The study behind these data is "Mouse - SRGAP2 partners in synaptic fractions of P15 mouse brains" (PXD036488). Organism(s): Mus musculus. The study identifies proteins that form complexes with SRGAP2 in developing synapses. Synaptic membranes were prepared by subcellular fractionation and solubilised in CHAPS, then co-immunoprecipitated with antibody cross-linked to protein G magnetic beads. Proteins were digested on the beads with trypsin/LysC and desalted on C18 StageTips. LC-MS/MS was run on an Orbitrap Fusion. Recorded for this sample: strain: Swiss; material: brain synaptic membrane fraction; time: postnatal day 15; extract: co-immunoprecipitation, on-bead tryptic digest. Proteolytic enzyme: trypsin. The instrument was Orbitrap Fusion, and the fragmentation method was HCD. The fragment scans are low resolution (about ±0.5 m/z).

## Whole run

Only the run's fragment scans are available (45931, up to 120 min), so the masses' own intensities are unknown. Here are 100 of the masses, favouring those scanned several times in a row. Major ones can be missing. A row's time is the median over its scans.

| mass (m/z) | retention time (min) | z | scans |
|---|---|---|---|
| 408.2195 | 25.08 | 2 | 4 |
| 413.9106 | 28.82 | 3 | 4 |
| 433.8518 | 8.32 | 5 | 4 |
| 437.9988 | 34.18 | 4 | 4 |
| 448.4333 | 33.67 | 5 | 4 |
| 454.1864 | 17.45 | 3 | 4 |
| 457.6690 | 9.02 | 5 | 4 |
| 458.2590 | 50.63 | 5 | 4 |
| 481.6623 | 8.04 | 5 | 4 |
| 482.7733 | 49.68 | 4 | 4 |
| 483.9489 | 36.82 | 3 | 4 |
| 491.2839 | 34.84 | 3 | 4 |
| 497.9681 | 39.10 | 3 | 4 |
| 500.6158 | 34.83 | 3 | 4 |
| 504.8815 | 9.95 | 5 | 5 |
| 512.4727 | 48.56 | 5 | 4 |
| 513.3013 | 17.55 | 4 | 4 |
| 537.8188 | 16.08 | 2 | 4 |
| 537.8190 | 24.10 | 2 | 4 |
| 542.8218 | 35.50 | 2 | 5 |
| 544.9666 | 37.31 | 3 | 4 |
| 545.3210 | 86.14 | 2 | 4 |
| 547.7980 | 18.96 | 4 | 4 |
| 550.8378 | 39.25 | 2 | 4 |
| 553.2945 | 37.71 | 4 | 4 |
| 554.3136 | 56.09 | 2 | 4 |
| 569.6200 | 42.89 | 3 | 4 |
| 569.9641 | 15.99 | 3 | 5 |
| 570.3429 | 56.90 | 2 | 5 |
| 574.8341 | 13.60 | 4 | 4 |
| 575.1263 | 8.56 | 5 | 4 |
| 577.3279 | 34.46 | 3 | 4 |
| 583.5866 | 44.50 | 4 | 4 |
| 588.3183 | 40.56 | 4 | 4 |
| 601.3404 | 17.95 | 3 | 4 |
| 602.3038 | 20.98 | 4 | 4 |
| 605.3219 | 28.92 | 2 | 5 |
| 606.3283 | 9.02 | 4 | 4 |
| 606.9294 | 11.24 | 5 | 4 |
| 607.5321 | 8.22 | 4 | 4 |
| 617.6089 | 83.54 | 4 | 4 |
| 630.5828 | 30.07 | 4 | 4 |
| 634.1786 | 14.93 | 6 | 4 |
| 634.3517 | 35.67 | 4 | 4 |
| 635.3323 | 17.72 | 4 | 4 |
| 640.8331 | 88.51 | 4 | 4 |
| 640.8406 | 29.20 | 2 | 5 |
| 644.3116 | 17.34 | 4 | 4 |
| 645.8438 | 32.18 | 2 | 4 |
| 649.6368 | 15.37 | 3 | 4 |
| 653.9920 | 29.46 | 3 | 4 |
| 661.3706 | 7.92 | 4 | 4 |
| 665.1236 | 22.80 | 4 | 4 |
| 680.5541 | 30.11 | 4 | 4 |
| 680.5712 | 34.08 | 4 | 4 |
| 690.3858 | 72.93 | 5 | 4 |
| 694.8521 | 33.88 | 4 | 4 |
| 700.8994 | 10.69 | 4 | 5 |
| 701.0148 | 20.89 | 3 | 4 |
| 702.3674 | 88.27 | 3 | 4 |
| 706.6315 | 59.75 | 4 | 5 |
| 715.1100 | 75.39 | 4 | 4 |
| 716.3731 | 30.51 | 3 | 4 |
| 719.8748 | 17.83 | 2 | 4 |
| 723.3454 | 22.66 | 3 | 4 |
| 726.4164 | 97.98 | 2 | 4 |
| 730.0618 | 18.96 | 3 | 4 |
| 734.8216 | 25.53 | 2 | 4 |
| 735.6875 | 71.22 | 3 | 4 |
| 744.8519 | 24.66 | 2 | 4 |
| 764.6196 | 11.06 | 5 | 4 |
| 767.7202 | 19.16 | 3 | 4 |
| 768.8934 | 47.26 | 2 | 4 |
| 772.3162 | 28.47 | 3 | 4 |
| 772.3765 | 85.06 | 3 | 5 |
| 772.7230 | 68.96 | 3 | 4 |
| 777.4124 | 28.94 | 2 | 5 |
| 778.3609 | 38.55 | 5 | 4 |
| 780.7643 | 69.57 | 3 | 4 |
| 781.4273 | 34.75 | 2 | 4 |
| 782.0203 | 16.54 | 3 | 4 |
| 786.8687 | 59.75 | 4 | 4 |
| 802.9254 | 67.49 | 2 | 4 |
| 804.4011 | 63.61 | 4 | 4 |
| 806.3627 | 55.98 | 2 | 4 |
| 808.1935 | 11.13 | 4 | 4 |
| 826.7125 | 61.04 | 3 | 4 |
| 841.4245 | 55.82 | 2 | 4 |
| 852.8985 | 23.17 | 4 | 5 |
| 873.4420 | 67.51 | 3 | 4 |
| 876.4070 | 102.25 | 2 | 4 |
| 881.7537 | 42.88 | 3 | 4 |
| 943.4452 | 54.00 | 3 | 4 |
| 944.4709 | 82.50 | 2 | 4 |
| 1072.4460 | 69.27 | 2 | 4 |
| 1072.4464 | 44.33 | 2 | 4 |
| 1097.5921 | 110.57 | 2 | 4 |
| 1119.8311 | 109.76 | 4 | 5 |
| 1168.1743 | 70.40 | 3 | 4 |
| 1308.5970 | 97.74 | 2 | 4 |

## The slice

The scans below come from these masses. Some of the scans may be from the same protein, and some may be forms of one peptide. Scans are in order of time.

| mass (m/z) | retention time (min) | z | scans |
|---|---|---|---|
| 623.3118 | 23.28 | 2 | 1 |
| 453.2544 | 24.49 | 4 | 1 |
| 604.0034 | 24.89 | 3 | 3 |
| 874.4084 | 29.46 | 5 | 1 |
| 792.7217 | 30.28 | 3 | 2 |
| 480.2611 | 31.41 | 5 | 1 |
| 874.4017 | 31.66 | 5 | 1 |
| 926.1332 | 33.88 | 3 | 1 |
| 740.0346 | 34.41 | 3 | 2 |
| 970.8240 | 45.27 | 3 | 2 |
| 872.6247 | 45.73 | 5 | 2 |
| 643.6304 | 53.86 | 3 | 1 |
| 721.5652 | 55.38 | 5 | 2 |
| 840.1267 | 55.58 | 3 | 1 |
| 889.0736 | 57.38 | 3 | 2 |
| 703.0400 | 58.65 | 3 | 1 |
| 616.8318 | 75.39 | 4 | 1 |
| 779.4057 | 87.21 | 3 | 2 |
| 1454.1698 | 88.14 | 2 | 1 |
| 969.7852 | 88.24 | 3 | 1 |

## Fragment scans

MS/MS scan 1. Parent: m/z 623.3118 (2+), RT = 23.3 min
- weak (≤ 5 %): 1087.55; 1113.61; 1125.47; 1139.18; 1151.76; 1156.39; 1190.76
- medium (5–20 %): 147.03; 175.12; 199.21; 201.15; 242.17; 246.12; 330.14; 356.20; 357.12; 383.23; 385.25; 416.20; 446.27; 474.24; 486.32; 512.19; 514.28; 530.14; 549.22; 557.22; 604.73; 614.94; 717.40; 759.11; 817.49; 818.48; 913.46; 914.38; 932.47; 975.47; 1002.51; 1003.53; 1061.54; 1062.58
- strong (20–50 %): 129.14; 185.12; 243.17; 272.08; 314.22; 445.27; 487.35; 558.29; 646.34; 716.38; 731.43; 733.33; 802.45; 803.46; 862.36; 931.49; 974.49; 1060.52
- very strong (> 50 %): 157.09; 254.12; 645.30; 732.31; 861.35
Assignments:
175.12  y1 +R
246.12  y2 +A
445.27  y4 +AQ
558.29  y5 +I
645.30  y6 +S
716.38  y7 +A
817.49  y8 +T
931.49  y9 +N
201.15  b2 +(ac)-AS
530.14  b5 +NNT
157.09  y1-H2O
356.20  y3-H2O
357.12  y3-NH3
913.46  y9-H2O
512.19  b5-H2O
446.27  y4 M+1
646.34  y6 M+1
717.40  y7 M+1
818.48  y8 M+1
932.47  y9 M+1
Interpretation: (ac)-ASNNTASIAQAR
Confidence in the match: 99%

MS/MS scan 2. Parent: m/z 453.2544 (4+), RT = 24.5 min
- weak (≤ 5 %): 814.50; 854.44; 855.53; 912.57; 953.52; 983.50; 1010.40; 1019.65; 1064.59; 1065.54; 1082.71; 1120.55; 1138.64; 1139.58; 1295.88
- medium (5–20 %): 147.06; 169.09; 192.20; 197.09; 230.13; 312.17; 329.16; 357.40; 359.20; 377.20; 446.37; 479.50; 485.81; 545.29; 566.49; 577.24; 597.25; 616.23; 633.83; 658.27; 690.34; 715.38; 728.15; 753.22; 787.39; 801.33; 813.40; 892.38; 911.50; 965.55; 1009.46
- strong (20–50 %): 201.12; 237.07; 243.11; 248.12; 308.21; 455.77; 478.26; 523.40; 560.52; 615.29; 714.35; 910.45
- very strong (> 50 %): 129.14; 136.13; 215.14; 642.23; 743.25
Assignments:
147.06  y1 +K
248.12  y2 +T
377.20  y3 +E
478.26  y4 +T
615.29  y5 +H
308.21  y5++
714.35  y6 +V
813.40  y7 +V
910.45  y8 +P
455.77  y8++
1009.46  y9 +V
1138.64  y10 +E
633.83  y11++ +K
728.15  y13++ +ST
485.81  y13+++
523.40  y14+++ +I
566.49  y15+++ +E
243.11  b2 +LE
801.33  b7
129.14  y1-H2O
230.13  y2-H2O
359.20  y3-H2O
597.25  y5-H2O
892.38  y8-H2O
1120.55  y10-H2O
215.14  a2
616.23  y5 M+1
715.38  y6 M+1
814.50  y7 M+1
911.50  y8 M+1
1010.40  y9 M+1
1139.58  y10 M+1
Interpretation: LEISTKEVPVVHTETK
Confidence in the match: 99%

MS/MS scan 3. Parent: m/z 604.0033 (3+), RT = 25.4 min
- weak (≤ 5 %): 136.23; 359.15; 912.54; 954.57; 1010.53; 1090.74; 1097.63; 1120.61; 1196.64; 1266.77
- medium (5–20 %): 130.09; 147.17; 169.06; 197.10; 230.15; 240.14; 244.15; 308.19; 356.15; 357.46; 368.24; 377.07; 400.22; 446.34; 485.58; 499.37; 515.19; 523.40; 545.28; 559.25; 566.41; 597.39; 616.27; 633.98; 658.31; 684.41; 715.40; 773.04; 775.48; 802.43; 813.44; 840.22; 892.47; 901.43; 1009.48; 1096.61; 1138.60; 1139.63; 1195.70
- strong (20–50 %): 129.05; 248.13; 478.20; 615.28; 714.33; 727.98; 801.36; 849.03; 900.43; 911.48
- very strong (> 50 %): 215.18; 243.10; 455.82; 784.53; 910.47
The same neutral mass as scan 2, at another charge. The peaks in common include scan 2's y8++, y9, y10, y11++, y13++, y13+++, y14+++ and y15+++.
Assignments:
147.17  y1 +K
248.13  y2 +T
377.07  y3 +E
478.20  y4 +T
615.28  y5 +H
308.19  y5++
714.33  y6 +V
813.44  y7 +V
910.47  y8 +P
455.82  y8++
1009.48  y9 +V
1138.60  y10 +E
1266.77  y11 +K
633.98  y11++
684.41  y12++ +T
727.98  y13++ +S
485.58  y13+++
784.53  y14++ +I
523.40  y14+++
849.03  y15++ +E
566.41  y15+++
243.10  b2 +LE
356.15  b3 +I
801.36  b7
900.43  b8 +V
499.37  b9++ +P
1096.61  b10 +V
1195.70  b11 +V
129.05  y1-H2O
230.15  y2-H2O
359.15  y3-H2O
892.47  y8-H2O
1120.61  y10-H2O
775.48  y14-H2O++
773.04  b14-H2O++
215.18  a2
658.31  b12-NH3++ or b12-H2O++
616.27  y5 M+1
715.40  y6 M+1
802.43  b7 M+1
901.43  b8 M+1
911.48  y8 M+1
1010.53  y9 M+1
1097.63  b10 M+1
1139.63  y10 M+1
1196.64  b11 M+1
Interpretation: LEISTKEVPVVHTETK
Confidence in the match: 99%

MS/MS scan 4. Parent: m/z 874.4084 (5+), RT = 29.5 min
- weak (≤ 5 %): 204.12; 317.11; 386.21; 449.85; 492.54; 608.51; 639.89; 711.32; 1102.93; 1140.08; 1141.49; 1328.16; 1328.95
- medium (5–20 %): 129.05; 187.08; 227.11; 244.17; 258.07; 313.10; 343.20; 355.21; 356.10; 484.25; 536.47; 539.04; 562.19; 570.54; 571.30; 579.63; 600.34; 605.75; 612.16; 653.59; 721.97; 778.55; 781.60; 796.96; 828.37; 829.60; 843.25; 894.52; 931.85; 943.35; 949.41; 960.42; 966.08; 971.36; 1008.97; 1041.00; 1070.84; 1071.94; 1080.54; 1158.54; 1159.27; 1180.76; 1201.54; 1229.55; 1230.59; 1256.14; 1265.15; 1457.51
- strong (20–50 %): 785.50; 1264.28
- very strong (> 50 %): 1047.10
Assignments:
1264.28  y23++
843.25  y23+++
1328.16  y24++ +Q
1047.10  y28+++
1070.84  y29+++ +A
258.07  b2 +EQ
600.34  b5 +RGE
828.37  b7 +EV
943.35  b8 +D
536.47  b9++ +Q
1158.54  b10 +S
1229.55  b11 +A
129.05  y1-H2O
711.32  b6-H2O
1141.49  b10-NH3
960.42  b17-H2O++
1201.54  a11
1230.59  b11 M+1
Interpretation: EQRGEEVDQSAPEQEQPATVSHEEEQASTIRTSEGLEQK as its M+1 isotope
Confidence in the match: 80%
Lower-ranked matches: something unlisted 20%

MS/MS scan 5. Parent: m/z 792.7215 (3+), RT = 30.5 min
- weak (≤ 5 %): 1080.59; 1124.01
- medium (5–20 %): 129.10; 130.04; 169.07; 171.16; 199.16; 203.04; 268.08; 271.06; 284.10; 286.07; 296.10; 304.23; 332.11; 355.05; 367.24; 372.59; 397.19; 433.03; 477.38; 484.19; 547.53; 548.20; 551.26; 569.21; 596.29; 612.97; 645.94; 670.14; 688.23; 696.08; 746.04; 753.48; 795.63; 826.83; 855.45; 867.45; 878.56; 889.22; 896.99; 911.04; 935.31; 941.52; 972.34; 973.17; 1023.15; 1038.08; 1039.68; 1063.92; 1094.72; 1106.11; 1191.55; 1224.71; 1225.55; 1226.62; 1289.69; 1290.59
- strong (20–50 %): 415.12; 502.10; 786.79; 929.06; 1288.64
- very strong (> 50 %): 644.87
Assignments:
304.23  y2 +ER
569.21  y4 +HK
1094.72  y9
1191.55  y10 +P
596.29  y10++
1288.64  y11 +P
644.87  y11++
746.04  y13++ +TT
795.63  y14++ +V
929.06  y17++ +PAV
972.34  y18++ +S
1023.15  y19++ +T
1080.59  y20++ +D
1124.01  y21++ +S
130.04  b1 +(ac)-S
332.11  b3 +SD
433.03  b4 +T
688.23  b7 +SPA
286.07  y2-H2O
551.26  y4-H2O
199.16  b2-H2O
502.10  b5-H2O
670.14  b7-H2O
415.12  b4-H2O or y3-NH3
1289.69  y11 M+1
Interpretation: (ac)-SSDTSPAVVTTPPPPSM(ox)PHKER
Confidence in the match: 99%

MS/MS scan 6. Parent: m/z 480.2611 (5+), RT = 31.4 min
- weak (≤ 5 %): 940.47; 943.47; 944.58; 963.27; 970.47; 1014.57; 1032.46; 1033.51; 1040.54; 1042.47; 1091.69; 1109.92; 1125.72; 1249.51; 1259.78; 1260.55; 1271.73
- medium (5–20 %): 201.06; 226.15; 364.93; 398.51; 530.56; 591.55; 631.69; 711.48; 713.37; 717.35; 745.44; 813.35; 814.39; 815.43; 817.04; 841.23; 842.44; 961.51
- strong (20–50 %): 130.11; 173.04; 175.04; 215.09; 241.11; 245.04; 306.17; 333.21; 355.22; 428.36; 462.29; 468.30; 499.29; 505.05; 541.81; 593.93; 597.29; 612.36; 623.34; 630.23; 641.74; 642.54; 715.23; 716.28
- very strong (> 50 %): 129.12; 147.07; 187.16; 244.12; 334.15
Assignments:
147.07  y1 +K
530.56  y9++
1259.78  y11 +IS
630.23  y11++
244.12  b4++
841.23  b15++
129.12  y1-H2O
813.35  y7-H2O
1042.47  y9-NH3
814.39  y7-NH3 or a7
Interpretation: M(ox)PEINIKAPKISMPDVDLELK
Confidence in the match: 40%
Lower-ranked matches: something unlisted 60%

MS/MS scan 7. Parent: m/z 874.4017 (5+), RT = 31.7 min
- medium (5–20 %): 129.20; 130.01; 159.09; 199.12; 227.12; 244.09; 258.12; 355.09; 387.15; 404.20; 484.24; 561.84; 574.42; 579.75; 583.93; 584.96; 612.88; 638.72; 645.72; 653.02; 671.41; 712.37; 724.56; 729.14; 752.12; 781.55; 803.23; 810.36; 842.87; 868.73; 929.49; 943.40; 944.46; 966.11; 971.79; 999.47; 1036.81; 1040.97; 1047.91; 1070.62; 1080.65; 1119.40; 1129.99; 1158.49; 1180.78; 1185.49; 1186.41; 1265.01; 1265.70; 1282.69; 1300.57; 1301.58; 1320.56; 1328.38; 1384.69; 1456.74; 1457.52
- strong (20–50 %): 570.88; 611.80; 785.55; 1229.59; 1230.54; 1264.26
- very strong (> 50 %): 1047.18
Assignments:
404.20  y3 +EQK
574.42  y5 +GL
1080.65  y19++
1129.99  y20++ +V
1180.78  y21++ +T
1264.26  y23++ +PA
258.12  b2 +EQ
729.14  b6
943.40  b8 +VD
1158.49  b10 +QS
579.75  b10++
1229.59  b11 +A
1265.70  b34+++
387.15  y3-NH3
712.37  b6-NH3
810.36  b7-H2O
1036.81  b28+++ or y18++
Interpretation: EQRGEEVDQSAPEQEQPATVSHEEEQ(deam)ASTIRTSEGLEQK
Confidence in the match: 55%
Lower-ranked matches: EQRGEEVDQSAPEQEQPATVSHEEEQASTIRTSEGLEQK as its M+1 isotope 5%; something unlisted 40%
The 1 Da shift has two readings: isotope or deamidation.

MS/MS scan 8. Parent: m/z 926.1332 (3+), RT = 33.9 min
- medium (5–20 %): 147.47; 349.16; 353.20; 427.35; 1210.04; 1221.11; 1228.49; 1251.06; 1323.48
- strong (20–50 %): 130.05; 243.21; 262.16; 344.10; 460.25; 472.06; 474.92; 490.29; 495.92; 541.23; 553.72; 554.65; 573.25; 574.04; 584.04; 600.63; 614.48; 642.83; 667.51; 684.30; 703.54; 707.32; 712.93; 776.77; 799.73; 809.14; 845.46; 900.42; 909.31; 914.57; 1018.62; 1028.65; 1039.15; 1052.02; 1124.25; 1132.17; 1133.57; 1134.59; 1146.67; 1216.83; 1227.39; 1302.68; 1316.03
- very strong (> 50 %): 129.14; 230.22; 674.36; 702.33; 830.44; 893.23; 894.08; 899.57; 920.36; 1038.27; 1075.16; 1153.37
Assignments:
674.36  y6
899.57  y8 +PQ
1133.57  y10 +PH
584.04  y16+++
1038.27  y19++ +PVE
1153.37  y21++ +TE
1216.83  y22++ +K
845.46  y23+++ +T
243.21  b2 +LE
344.10  b3 +T
573.25  b5 +KT
702.33  b6 +E
614.48  b11++
1052.02  b19++
1251.06  b23++
1316.03  b24++ +E
129.14  y1-H2O
684.30  b6-H2O
920.36  precursor-H2O+++
900.42  y8 M+1
1134.59  y10 M+1
Interpretation: LETKTEPVEAEVESTPHPQPLSTEK
Confidence in the match: 99%

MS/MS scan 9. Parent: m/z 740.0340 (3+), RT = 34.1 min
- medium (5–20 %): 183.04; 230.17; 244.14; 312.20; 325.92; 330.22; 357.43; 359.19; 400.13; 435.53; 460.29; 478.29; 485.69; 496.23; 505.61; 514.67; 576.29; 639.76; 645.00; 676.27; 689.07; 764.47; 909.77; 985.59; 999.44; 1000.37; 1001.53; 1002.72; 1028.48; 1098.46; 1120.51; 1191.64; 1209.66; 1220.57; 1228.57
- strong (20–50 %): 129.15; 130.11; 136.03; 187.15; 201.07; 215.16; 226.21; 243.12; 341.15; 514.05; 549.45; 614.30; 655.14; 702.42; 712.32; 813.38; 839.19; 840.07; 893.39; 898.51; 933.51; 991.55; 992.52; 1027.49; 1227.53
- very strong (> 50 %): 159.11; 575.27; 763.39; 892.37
Compared with scan 8, this peptide measures about 558.30 Da lighter. Recurring here: scan 8's b2 and b11++. Shifted by that mass: scan 8's y8 to 341.15 (y3 here), y10 to 575.27 (y5 here).
Assignments:
244.14  y2 +QP
341.15  y3 +P
478.29  y4 +H
575.27  y5 +P
676.27  y6 +T
763.39  y7 +S
892.37  y8 +E
991.55  y9 +V
496.23  y9++
1120.51  y10 +E
1191.64  y11 +A
243.12  b2 +LE
400.13  b7++
898.51  b8 +V
1027.49  b9 +E
1098.46  b10 +A
1227.53  b11 +E
614.30  b11++
460.29  y4-H2O
1209.66  b11-H2O
813.38  b15-H2O++
215.16  a2
702.42  b6 or y19+++
576.29  y5 M+1
764.47  y7 M+1
893.39  y8 M+1
992.52  y9 M+1
1028.48  b9 M+1
1228.57  b11 M+1
Interpretation: LETKTEPVEAEVESTPHPQP
Confidence in the match: 99%

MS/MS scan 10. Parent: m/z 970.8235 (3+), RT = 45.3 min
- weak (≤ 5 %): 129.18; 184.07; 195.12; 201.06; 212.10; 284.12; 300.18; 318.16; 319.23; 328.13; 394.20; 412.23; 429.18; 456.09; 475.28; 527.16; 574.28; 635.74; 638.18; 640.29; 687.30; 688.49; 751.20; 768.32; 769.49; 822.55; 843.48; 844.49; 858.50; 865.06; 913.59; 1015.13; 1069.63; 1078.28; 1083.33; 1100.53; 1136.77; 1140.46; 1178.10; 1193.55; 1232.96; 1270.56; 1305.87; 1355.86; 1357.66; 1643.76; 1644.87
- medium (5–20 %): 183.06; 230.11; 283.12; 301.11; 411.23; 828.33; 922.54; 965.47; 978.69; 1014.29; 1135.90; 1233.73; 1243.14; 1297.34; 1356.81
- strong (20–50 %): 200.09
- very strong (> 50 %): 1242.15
Assignments:
475.28  y4
574.28  y5 +V
687.30  y6 +L
843.48  y8 +GV
1100.53  y10 +QE
1270.56  y12 +GL
1643.76  y16
978.69  y19++ +IQA
1014.29  y20++ +A
1078.28  y21++ +Q
1135.90  y22++ +D
828.33  y24+++ +PD
1305.87  y25++ +Q
200.09  b2 +AQ
429.18  b4 +TQ
183.06  b2-NH3
283.12  b3-H2O
411.23  b4-H2O
688.49  y6 M+1
1644.87  y16 M+1
Interpretation: AQTQPDDQAIQAGSTQGLQEGVLVRDGK
Confidence in the match: 99%

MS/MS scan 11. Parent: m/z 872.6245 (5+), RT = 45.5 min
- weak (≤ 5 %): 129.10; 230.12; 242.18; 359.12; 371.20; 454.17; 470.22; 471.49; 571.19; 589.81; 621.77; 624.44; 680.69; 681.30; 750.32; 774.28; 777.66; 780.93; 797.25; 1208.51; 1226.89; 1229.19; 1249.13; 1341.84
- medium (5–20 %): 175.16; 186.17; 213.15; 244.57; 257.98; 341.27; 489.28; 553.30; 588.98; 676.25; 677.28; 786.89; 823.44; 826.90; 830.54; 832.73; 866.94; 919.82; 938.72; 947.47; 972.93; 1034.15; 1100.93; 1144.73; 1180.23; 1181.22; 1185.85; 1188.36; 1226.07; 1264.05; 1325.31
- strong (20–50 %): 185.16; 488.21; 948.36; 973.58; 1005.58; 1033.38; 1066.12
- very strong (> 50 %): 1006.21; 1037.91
Assignments:
175.16  y1 +R
488.21  y4 +PTD
244.57  y4++
676.25  y6 +ST
947.47  y9 +AAE
1100.93  y21++
1144.73  y22++ +S
1180.23  y23++ +A
832.73  y24+++ +H
1341.84  y26++ +SV
938.72  y27+++ +M
1188.36  y33+++
1226.07  y34+++ +L
213.15  b2 +VL
341.27  b3 +Q
1185.85  b33+++
553.30  b5-H2O
185.16  a2
830.54  b23+++ or b14-H2O++
489.28  y4 M+1
677.28  y6 M+1
Interpretation: VLQETILVEERHVMSVHASGDASHTARDEVDAAESTPTDR
Confidence in the match: 99%

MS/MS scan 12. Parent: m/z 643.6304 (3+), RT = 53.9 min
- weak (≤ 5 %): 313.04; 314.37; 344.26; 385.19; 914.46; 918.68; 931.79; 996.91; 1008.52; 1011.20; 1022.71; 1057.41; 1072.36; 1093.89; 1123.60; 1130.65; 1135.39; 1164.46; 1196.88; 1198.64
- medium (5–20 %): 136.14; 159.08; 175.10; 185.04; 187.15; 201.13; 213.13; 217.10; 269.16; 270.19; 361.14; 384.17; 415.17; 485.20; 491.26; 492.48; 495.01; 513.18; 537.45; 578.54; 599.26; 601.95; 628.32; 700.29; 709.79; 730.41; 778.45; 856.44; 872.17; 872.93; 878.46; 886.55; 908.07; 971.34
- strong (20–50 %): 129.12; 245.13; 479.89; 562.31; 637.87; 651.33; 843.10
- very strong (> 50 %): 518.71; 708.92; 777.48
Assignments:
175.10  y1 +R
361.14  y3 +VS
479.89  y8++
537.45  y9++ +D
601.95  y10++ +E
651.33  y11++ +V
708.92  y12++ +D
777.48  y13++ +H
518.71  y13+++
843.10  y14++ +M
562.31  y14+++
245.13  b2 +DE
513.18  b4 +MH
628.32  b5 +D
856.44  b7 +VE
971.34  b8 +D
344.26  y3-NH3
217.10  a2
485.20  a4
637.87  precursor-H2O+++
Interpretation: DEMHDVEDELAQRVSR
Confidence in the match: 99%

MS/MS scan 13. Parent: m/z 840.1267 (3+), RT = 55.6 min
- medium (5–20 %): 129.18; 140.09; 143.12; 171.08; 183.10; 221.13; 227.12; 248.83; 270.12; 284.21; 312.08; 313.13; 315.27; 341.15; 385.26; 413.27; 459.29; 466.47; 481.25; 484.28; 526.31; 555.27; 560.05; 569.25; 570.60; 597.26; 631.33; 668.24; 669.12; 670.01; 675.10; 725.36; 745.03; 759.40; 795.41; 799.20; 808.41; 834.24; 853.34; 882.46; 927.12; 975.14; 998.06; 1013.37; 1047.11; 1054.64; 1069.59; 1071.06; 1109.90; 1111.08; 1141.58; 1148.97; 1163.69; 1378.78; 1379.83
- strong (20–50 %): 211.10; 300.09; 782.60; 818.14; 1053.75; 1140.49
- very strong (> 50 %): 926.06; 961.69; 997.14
Assignments:
315.27  y3 +PAK
560.05  y6 +SGT
631.33  y7 +A
759.40  y8 +Q
1140.49  y12
782.60  y16++
818.14  y17++ +A
882.46  y18++ +E
926.06  y19++ +S
961.69  y20++ +A
997.14  y21++ +A
1053.75  y22++ +L
1109.90  y23++ +L
171.08  b2 +GL
300.09  b3 +E
413.27  b4 +L
526.31  b5 +L
597.26  b6 +A
668.24  b7 +A
1378.78  b14
129.18  y1-H2O
143.12  a2
385.26  a4
569.25  a6
834.24  precursor-H2O+++
669.12  b7 M+1
1141.58  y12 M+1
1379.83  b14 M+1
Interpretation: GLELLAASEAPRAVPGQVQASGTPAK
Confidence in the match: 99%

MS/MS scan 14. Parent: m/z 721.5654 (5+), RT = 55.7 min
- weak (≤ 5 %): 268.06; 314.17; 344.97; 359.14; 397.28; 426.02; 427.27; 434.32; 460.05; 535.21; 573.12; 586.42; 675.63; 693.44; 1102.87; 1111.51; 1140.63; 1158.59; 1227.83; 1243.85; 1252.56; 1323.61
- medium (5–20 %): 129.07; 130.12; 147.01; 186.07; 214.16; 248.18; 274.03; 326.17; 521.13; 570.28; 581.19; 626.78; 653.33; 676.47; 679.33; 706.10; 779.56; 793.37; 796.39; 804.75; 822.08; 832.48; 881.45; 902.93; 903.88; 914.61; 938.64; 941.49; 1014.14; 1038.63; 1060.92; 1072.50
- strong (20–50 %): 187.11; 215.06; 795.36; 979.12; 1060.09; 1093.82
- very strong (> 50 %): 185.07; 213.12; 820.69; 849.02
Assignments:
147.01  y1 +K
248.18  y2 +T
434.32  y4 +SV
793.37  y7 +PDM(ox)
397.28  y7++
914.61  y16++
1014.14  y18++ +AQ
676.47  y18+++
1227.83  y22++
902.93  y24+++ +DH
1060.09  y29+++
1093.82  y30+++ +T
213.12  b2 +IV
326.17  b3 +I
427.27  b4 +T
129.07  y1-H2O
679.33  y6-NH3
185.07  a2
Interpretation: IVITGDADIDHDQALAQAIKEAKEQHPDM(ox)SVTK
Confidence in the match: 99%

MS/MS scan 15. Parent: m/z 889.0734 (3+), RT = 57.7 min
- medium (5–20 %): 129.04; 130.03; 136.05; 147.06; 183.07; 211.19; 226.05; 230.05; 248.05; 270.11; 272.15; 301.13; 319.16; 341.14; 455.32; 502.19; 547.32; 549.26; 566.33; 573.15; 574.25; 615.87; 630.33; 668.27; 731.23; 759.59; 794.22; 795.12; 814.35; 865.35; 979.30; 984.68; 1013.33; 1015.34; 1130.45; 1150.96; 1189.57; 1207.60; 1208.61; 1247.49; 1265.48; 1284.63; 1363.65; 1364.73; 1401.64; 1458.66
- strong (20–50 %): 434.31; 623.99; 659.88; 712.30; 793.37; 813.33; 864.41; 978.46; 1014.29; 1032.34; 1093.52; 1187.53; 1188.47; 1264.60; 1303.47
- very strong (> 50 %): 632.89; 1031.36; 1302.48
Assignments: -
Interpretation: no confident match

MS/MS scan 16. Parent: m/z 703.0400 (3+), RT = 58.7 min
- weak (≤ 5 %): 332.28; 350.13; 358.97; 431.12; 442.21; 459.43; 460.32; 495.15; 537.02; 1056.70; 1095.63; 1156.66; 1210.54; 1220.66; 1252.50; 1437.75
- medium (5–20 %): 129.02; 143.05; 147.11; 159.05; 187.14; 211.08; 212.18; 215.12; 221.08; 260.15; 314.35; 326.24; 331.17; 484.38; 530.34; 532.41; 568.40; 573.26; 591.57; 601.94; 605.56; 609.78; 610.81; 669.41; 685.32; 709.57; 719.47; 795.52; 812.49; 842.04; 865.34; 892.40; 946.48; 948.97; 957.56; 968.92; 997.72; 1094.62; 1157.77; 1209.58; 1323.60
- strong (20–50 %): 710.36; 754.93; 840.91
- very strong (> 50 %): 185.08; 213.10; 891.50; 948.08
Compared with scan 14, this peptide measures about 1496.69 Da lighter. Shared peaks include that scan's b2, b3 and y1.
Assignments:
147.11  y1 +K
260.15  y2 +I
331.17  y3 +A
459.43  y4 +Q
530.34  y5 +A
957.56  y9
1094.62  y10 +H
1209.58  y11 +D
605.56  y11++
1437.75  y13 +DI
719.47  y13++
754.93  y14++ +A
812.49  y15++ +D
840.91  y16++ +G
891.50  y17++ +T
948.08  y18++ +I
997.72  y19++ +V
213.10  b2 +IV
326.24  b3 +I
484.38  b5 +TG
129.02  y1-H2O
442.21  y4-NH3
710.36  y13-H2O++
185.08  a2
1095.63  y10 M+1
1210.54  y11 M+1
Interpretation: IVITGDADIDHDQALAQAIK
Confidence in the match: 99%

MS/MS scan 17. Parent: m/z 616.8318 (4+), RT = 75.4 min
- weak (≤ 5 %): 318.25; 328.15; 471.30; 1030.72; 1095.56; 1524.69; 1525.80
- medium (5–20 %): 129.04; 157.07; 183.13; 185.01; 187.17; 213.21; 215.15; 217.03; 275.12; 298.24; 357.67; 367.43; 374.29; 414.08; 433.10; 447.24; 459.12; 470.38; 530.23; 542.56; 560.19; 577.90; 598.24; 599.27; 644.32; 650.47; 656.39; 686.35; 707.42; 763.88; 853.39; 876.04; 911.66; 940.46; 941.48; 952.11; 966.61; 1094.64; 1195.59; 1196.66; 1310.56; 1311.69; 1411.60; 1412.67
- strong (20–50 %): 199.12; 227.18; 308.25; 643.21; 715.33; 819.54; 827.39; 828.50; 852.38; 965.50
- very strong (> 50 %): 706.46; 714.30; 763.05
Assignments:
275.12  y2 +KK
374.29  y3 +V
852.38  y7
965.50  y8 +I
1094.64  y9 +E
1195.59  y10 +T
598.24  y10++
1310.56  y11 +D
1411.60  y12 +T
706.46  y12++
1524.69  y13 +I
763.05  y13++
819.54  y14++ +I
876.04  y15++ +I
911.66  y16++ +A
433.10  b3 +RM(ox)E
217.03  b3++
530.23  b4 +P
643.21  b5 +I
714.30  b6 +A
357.67  b6++
827.39  b7 +I
414.08  b7++
940.46  b8 +I
577.90  b10++ +IT
129.04  a1 or y1-H2O
686.35  a6 or b12++
644.32  b5 M+1
715.33  b6 M+1
828.50  b7 M+1
853.39  y7 M+1
941.48  b8 M+1
966.61  y8 M+1
1196.66  y10 M+1
1311.69  y11 M+1
1412.67  y12 M+1
1525.80  y13 M+1
Interpretation: RM(ox)EPIAIIITDTEISEFDVKK
Confidence in the match: 99%

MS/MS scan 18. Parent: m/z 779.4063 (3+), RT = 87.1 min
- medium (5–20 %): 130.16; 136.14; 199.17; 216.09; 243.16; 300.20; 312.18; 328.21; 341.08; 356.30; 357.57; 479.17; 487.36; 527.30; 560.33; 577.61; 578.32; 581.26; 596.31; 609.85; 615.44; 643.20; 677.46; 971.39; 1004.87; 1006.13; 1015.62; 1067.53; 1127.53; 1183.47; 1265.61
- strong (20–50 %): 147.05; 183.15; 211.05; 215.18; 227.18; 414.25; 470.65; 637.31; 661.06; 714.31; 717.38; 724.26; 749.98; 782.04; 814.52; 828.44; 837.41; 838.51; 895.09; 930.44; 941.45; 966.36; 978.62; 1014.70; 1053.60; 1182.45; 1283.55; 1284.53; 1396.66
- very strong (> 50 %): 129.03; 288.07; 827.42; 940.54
Relative to scan 17, the neutral mass is about 128.10 Da lighter. The peaks in common include that scan's b5, b6, b6++, b7, b7++, b8 and b10++. Shifted by that mass: scan 17's y2 to 147.05 (y1 here), y7 to 724.26 (y6 here), y8 to 837.41 (y7 here), y9 to 966.36 (y8 here), y10 to 1067.53 (y9 here).
Assignments:
147.05  y1 +K
637.31  y5
724.26  y6 +S
837.41  y7 +I
966.36  y8 +E
1067.53  y9 +T
1182.45  y10 +D
1283.55  y11 +T
1396.66  y12 +I
643.20  b5
714.31  b6 +A
357.57  b6++
827.42  b7 +I
414.25  b7++
940.54  b8 +I
470.65  b8++
1053.60  b9 +I
527.30  b9++
578.32  b10++ +T
838.51  y15-H2O++
895.09  y16-H2O++
129.03  a1 or y1-H2O
828.44  b7 M+1
941.45  b8 M+1
1183.47  y10 M+1
1284.53  y11 M+1
Interpretation: RM(ox)EPIAIIITDTEISEFDVK
Confidence in the match: 99%

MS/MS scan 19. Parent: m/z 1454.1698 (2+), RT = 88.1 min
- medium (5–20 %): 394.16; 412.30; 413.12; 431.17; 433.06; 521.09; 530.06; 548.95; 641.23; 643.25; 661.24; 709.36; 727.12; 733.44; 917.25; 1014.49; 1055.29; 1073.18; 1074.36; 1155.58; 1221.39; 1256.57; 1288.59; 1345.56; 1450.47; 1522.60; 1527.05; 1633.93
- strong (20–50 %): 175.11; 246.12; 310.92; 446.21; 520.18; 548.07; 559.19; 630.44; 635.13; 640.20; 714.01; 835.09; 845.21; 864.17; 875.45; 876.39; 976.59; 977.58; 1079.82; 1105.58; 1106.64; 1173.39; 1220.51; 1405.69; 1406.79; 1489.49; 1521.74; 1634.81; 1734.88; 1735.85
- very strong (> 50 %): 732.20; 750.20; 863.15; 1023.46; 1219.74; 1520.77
Assignments:
175.11  y1 +R
246.12  y2 +A
446.21  y4 +SI
559.19  y5 +L
630.44  y6 +A
875.45  y9 +GST
976.59  y10 +T
1105.58  y11 +E
1219.74  y12 +N
1405.69  y14 +SV
1520.77  y15 +D
1633.93  y16 +L
1734.88  y17 +T
1023.46  y20++ +PNV
1079.82  y21++ +L
520.18  b5
635.13  b6 +D
750.20  b7 +D
863.15  b8 +L
1074.36  b10 +PN
1173.39  b11 +V
732.20  b7-H2O
845.21  b8-H2O
1256.57  b12-H2O
864.17  b8 M+1
876.39  y9 M+1
1406.79  y14 M+1
1521.74  y15 M+1
1735.85  y17 M+1
Interpretation: SDSDDDDLPNVTLDSVNETGSTALSIAR
Confidence in the match: 99%

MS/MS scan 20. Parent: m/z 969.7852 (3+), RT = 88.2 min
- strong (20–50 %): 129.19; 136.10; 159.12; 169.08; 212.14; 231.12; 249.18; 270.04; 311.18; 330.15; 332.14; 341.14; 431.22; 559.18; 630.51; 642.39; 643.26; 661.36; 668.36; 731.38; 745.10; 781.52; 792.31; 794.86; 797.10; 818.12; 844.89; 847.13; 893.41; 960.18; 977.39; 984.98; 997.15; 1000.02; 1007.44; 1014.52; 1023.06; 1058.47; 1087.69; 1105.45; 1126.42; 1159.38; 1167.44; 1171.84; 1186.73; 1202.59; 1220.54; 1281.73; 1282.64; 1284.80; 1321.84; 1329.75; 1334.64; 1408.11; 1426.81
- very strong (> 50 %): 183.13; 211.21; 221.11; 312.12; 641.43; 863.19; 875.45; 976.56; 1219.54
The same neutral mass as scan 19, in a different charge state and at about the same time. The peaks in common include scan 19's b8, y5, y6, y9, y10, y11, y12 and y20++.
Assignments:
559.18  y5
630.51  y6 +A
731.38  y7 +T
875.45  y9 +GS
976.56  y10 +T
1105.45  y11 +E
1219.54  y12 +N
1023.06  y20++
863.19  b8
960.18  b9 +P
844.89  b16++
341.14  y3-H2O
1202.59  y12-NH3
977.39  y10 M+1
1220.54  y12 M+1
Interpretation: SDSDDDDLPNVTLDSVNETGSTALSIAR
Confidence in the match: 90%

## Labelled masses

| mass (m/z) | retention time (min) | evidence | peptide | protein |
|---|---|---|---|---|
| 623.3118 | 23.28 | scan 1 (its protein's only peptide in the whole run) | (ac)-ASNNTASIAQAR | Gng2 (rests on one peptide) |
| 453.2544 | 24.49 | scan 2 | LEISTKEVPVVHTETK | Epb41l3 |
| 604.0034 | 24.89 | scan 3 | LEISTKEVPVVHTETK | Epb41l3 |
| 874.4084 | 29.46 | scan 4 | EQRGEEVDQSAPEQEQPATVSHEEEQASTIRTSEGLEQK as its M+1 isotope (uncertain) | Epb41l3, if the peptide is right |
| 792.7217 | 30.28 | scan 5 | (ac)-SSDTSPAVVTTPPPPSM(ox)PHKER | Add3 |
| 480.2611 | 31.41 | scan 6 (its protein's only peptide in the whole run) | M(ox)PEINIKAPKISMPDVDLELK (only a guess) | Ahnak, if the peptide is right (rests on one peptide) |
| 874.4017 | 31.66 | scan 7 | EQRGEEVDQSAPEQEQPATVSHEEEQ(deam)ASTIRTSEGLEQK (uncertain) | Epb41l3, if the peptide is right |
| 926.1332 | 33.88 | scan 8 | LETKTEPVEAEVESTPHPQPLSTEK | Epb41l3 |
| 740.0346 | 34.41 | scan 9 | LETKTEPVEAEVESTPHPQP | Epb41l3 |
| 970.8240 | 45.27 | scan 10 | AQTQPDDQAIQAGSTQGLQEGVLVRDGK | Akap5 |
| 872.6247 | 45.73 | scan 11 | VLQETILVEERHVMSVHASGDASHTARDEVDAAESTPTDR | Epb41l3 |
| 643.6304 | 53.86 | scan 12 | DEMHDVEDELAQRVSR | Add3 |
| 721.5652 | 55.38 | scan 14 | IVITGDADIDHDQALAQAIKEAKEQHPDM(ox)SVTK | Epb41l3 |
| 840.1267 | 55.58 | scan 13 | GLELLAASEAPRAVPGQVQASGTPAK | Rps19bp1 |
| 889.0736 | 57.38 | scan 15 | not assigned | - |
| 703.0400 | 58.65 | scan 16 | IVITGDADIDHDQALAQAIK | Epb41l3 |
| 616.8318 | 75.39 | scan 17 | RM(ox)EPIAIIITDTEISEFDVKK | Akap5 |
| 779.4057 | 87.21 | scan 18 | RM(ox)EPIAIIITDTEISEFDVK | Akap5 |
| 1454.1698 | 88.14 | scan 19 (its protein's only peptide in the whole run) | SDSDDDDLPNVTLDSVNETGSTALSIAR | Klf12 (rests on one peptide) |
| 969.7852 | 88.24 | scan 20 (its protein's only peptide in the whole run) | SDSDDDDLPNVTLDSVNETGSTALSIAR | Klf12 (rests on one peptide) |

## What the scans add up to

- Scans 2, 3, 8, 9, 11, 14 and 16: 6 peptides of Band 4.1-like protein 3 (Epb41l3, Q9WV92). These scans cover residues 665-729, 810-825 and 881-913 of its 929 residues. Scans 4 and 7 may belong here too.
- Scans 5 and 12: 2 peptides of Gamma-adducin (Add3, Q9QYB5). These scans cover residues 2-23 and 633-648 of its 706 residues.
- Scans 10, 17 and 18: 3 peptides of A-kinase anchor protein 5 (Akap5, D3YVF0). These scans cover residues 158-185 and 652-672 of its 745 residues.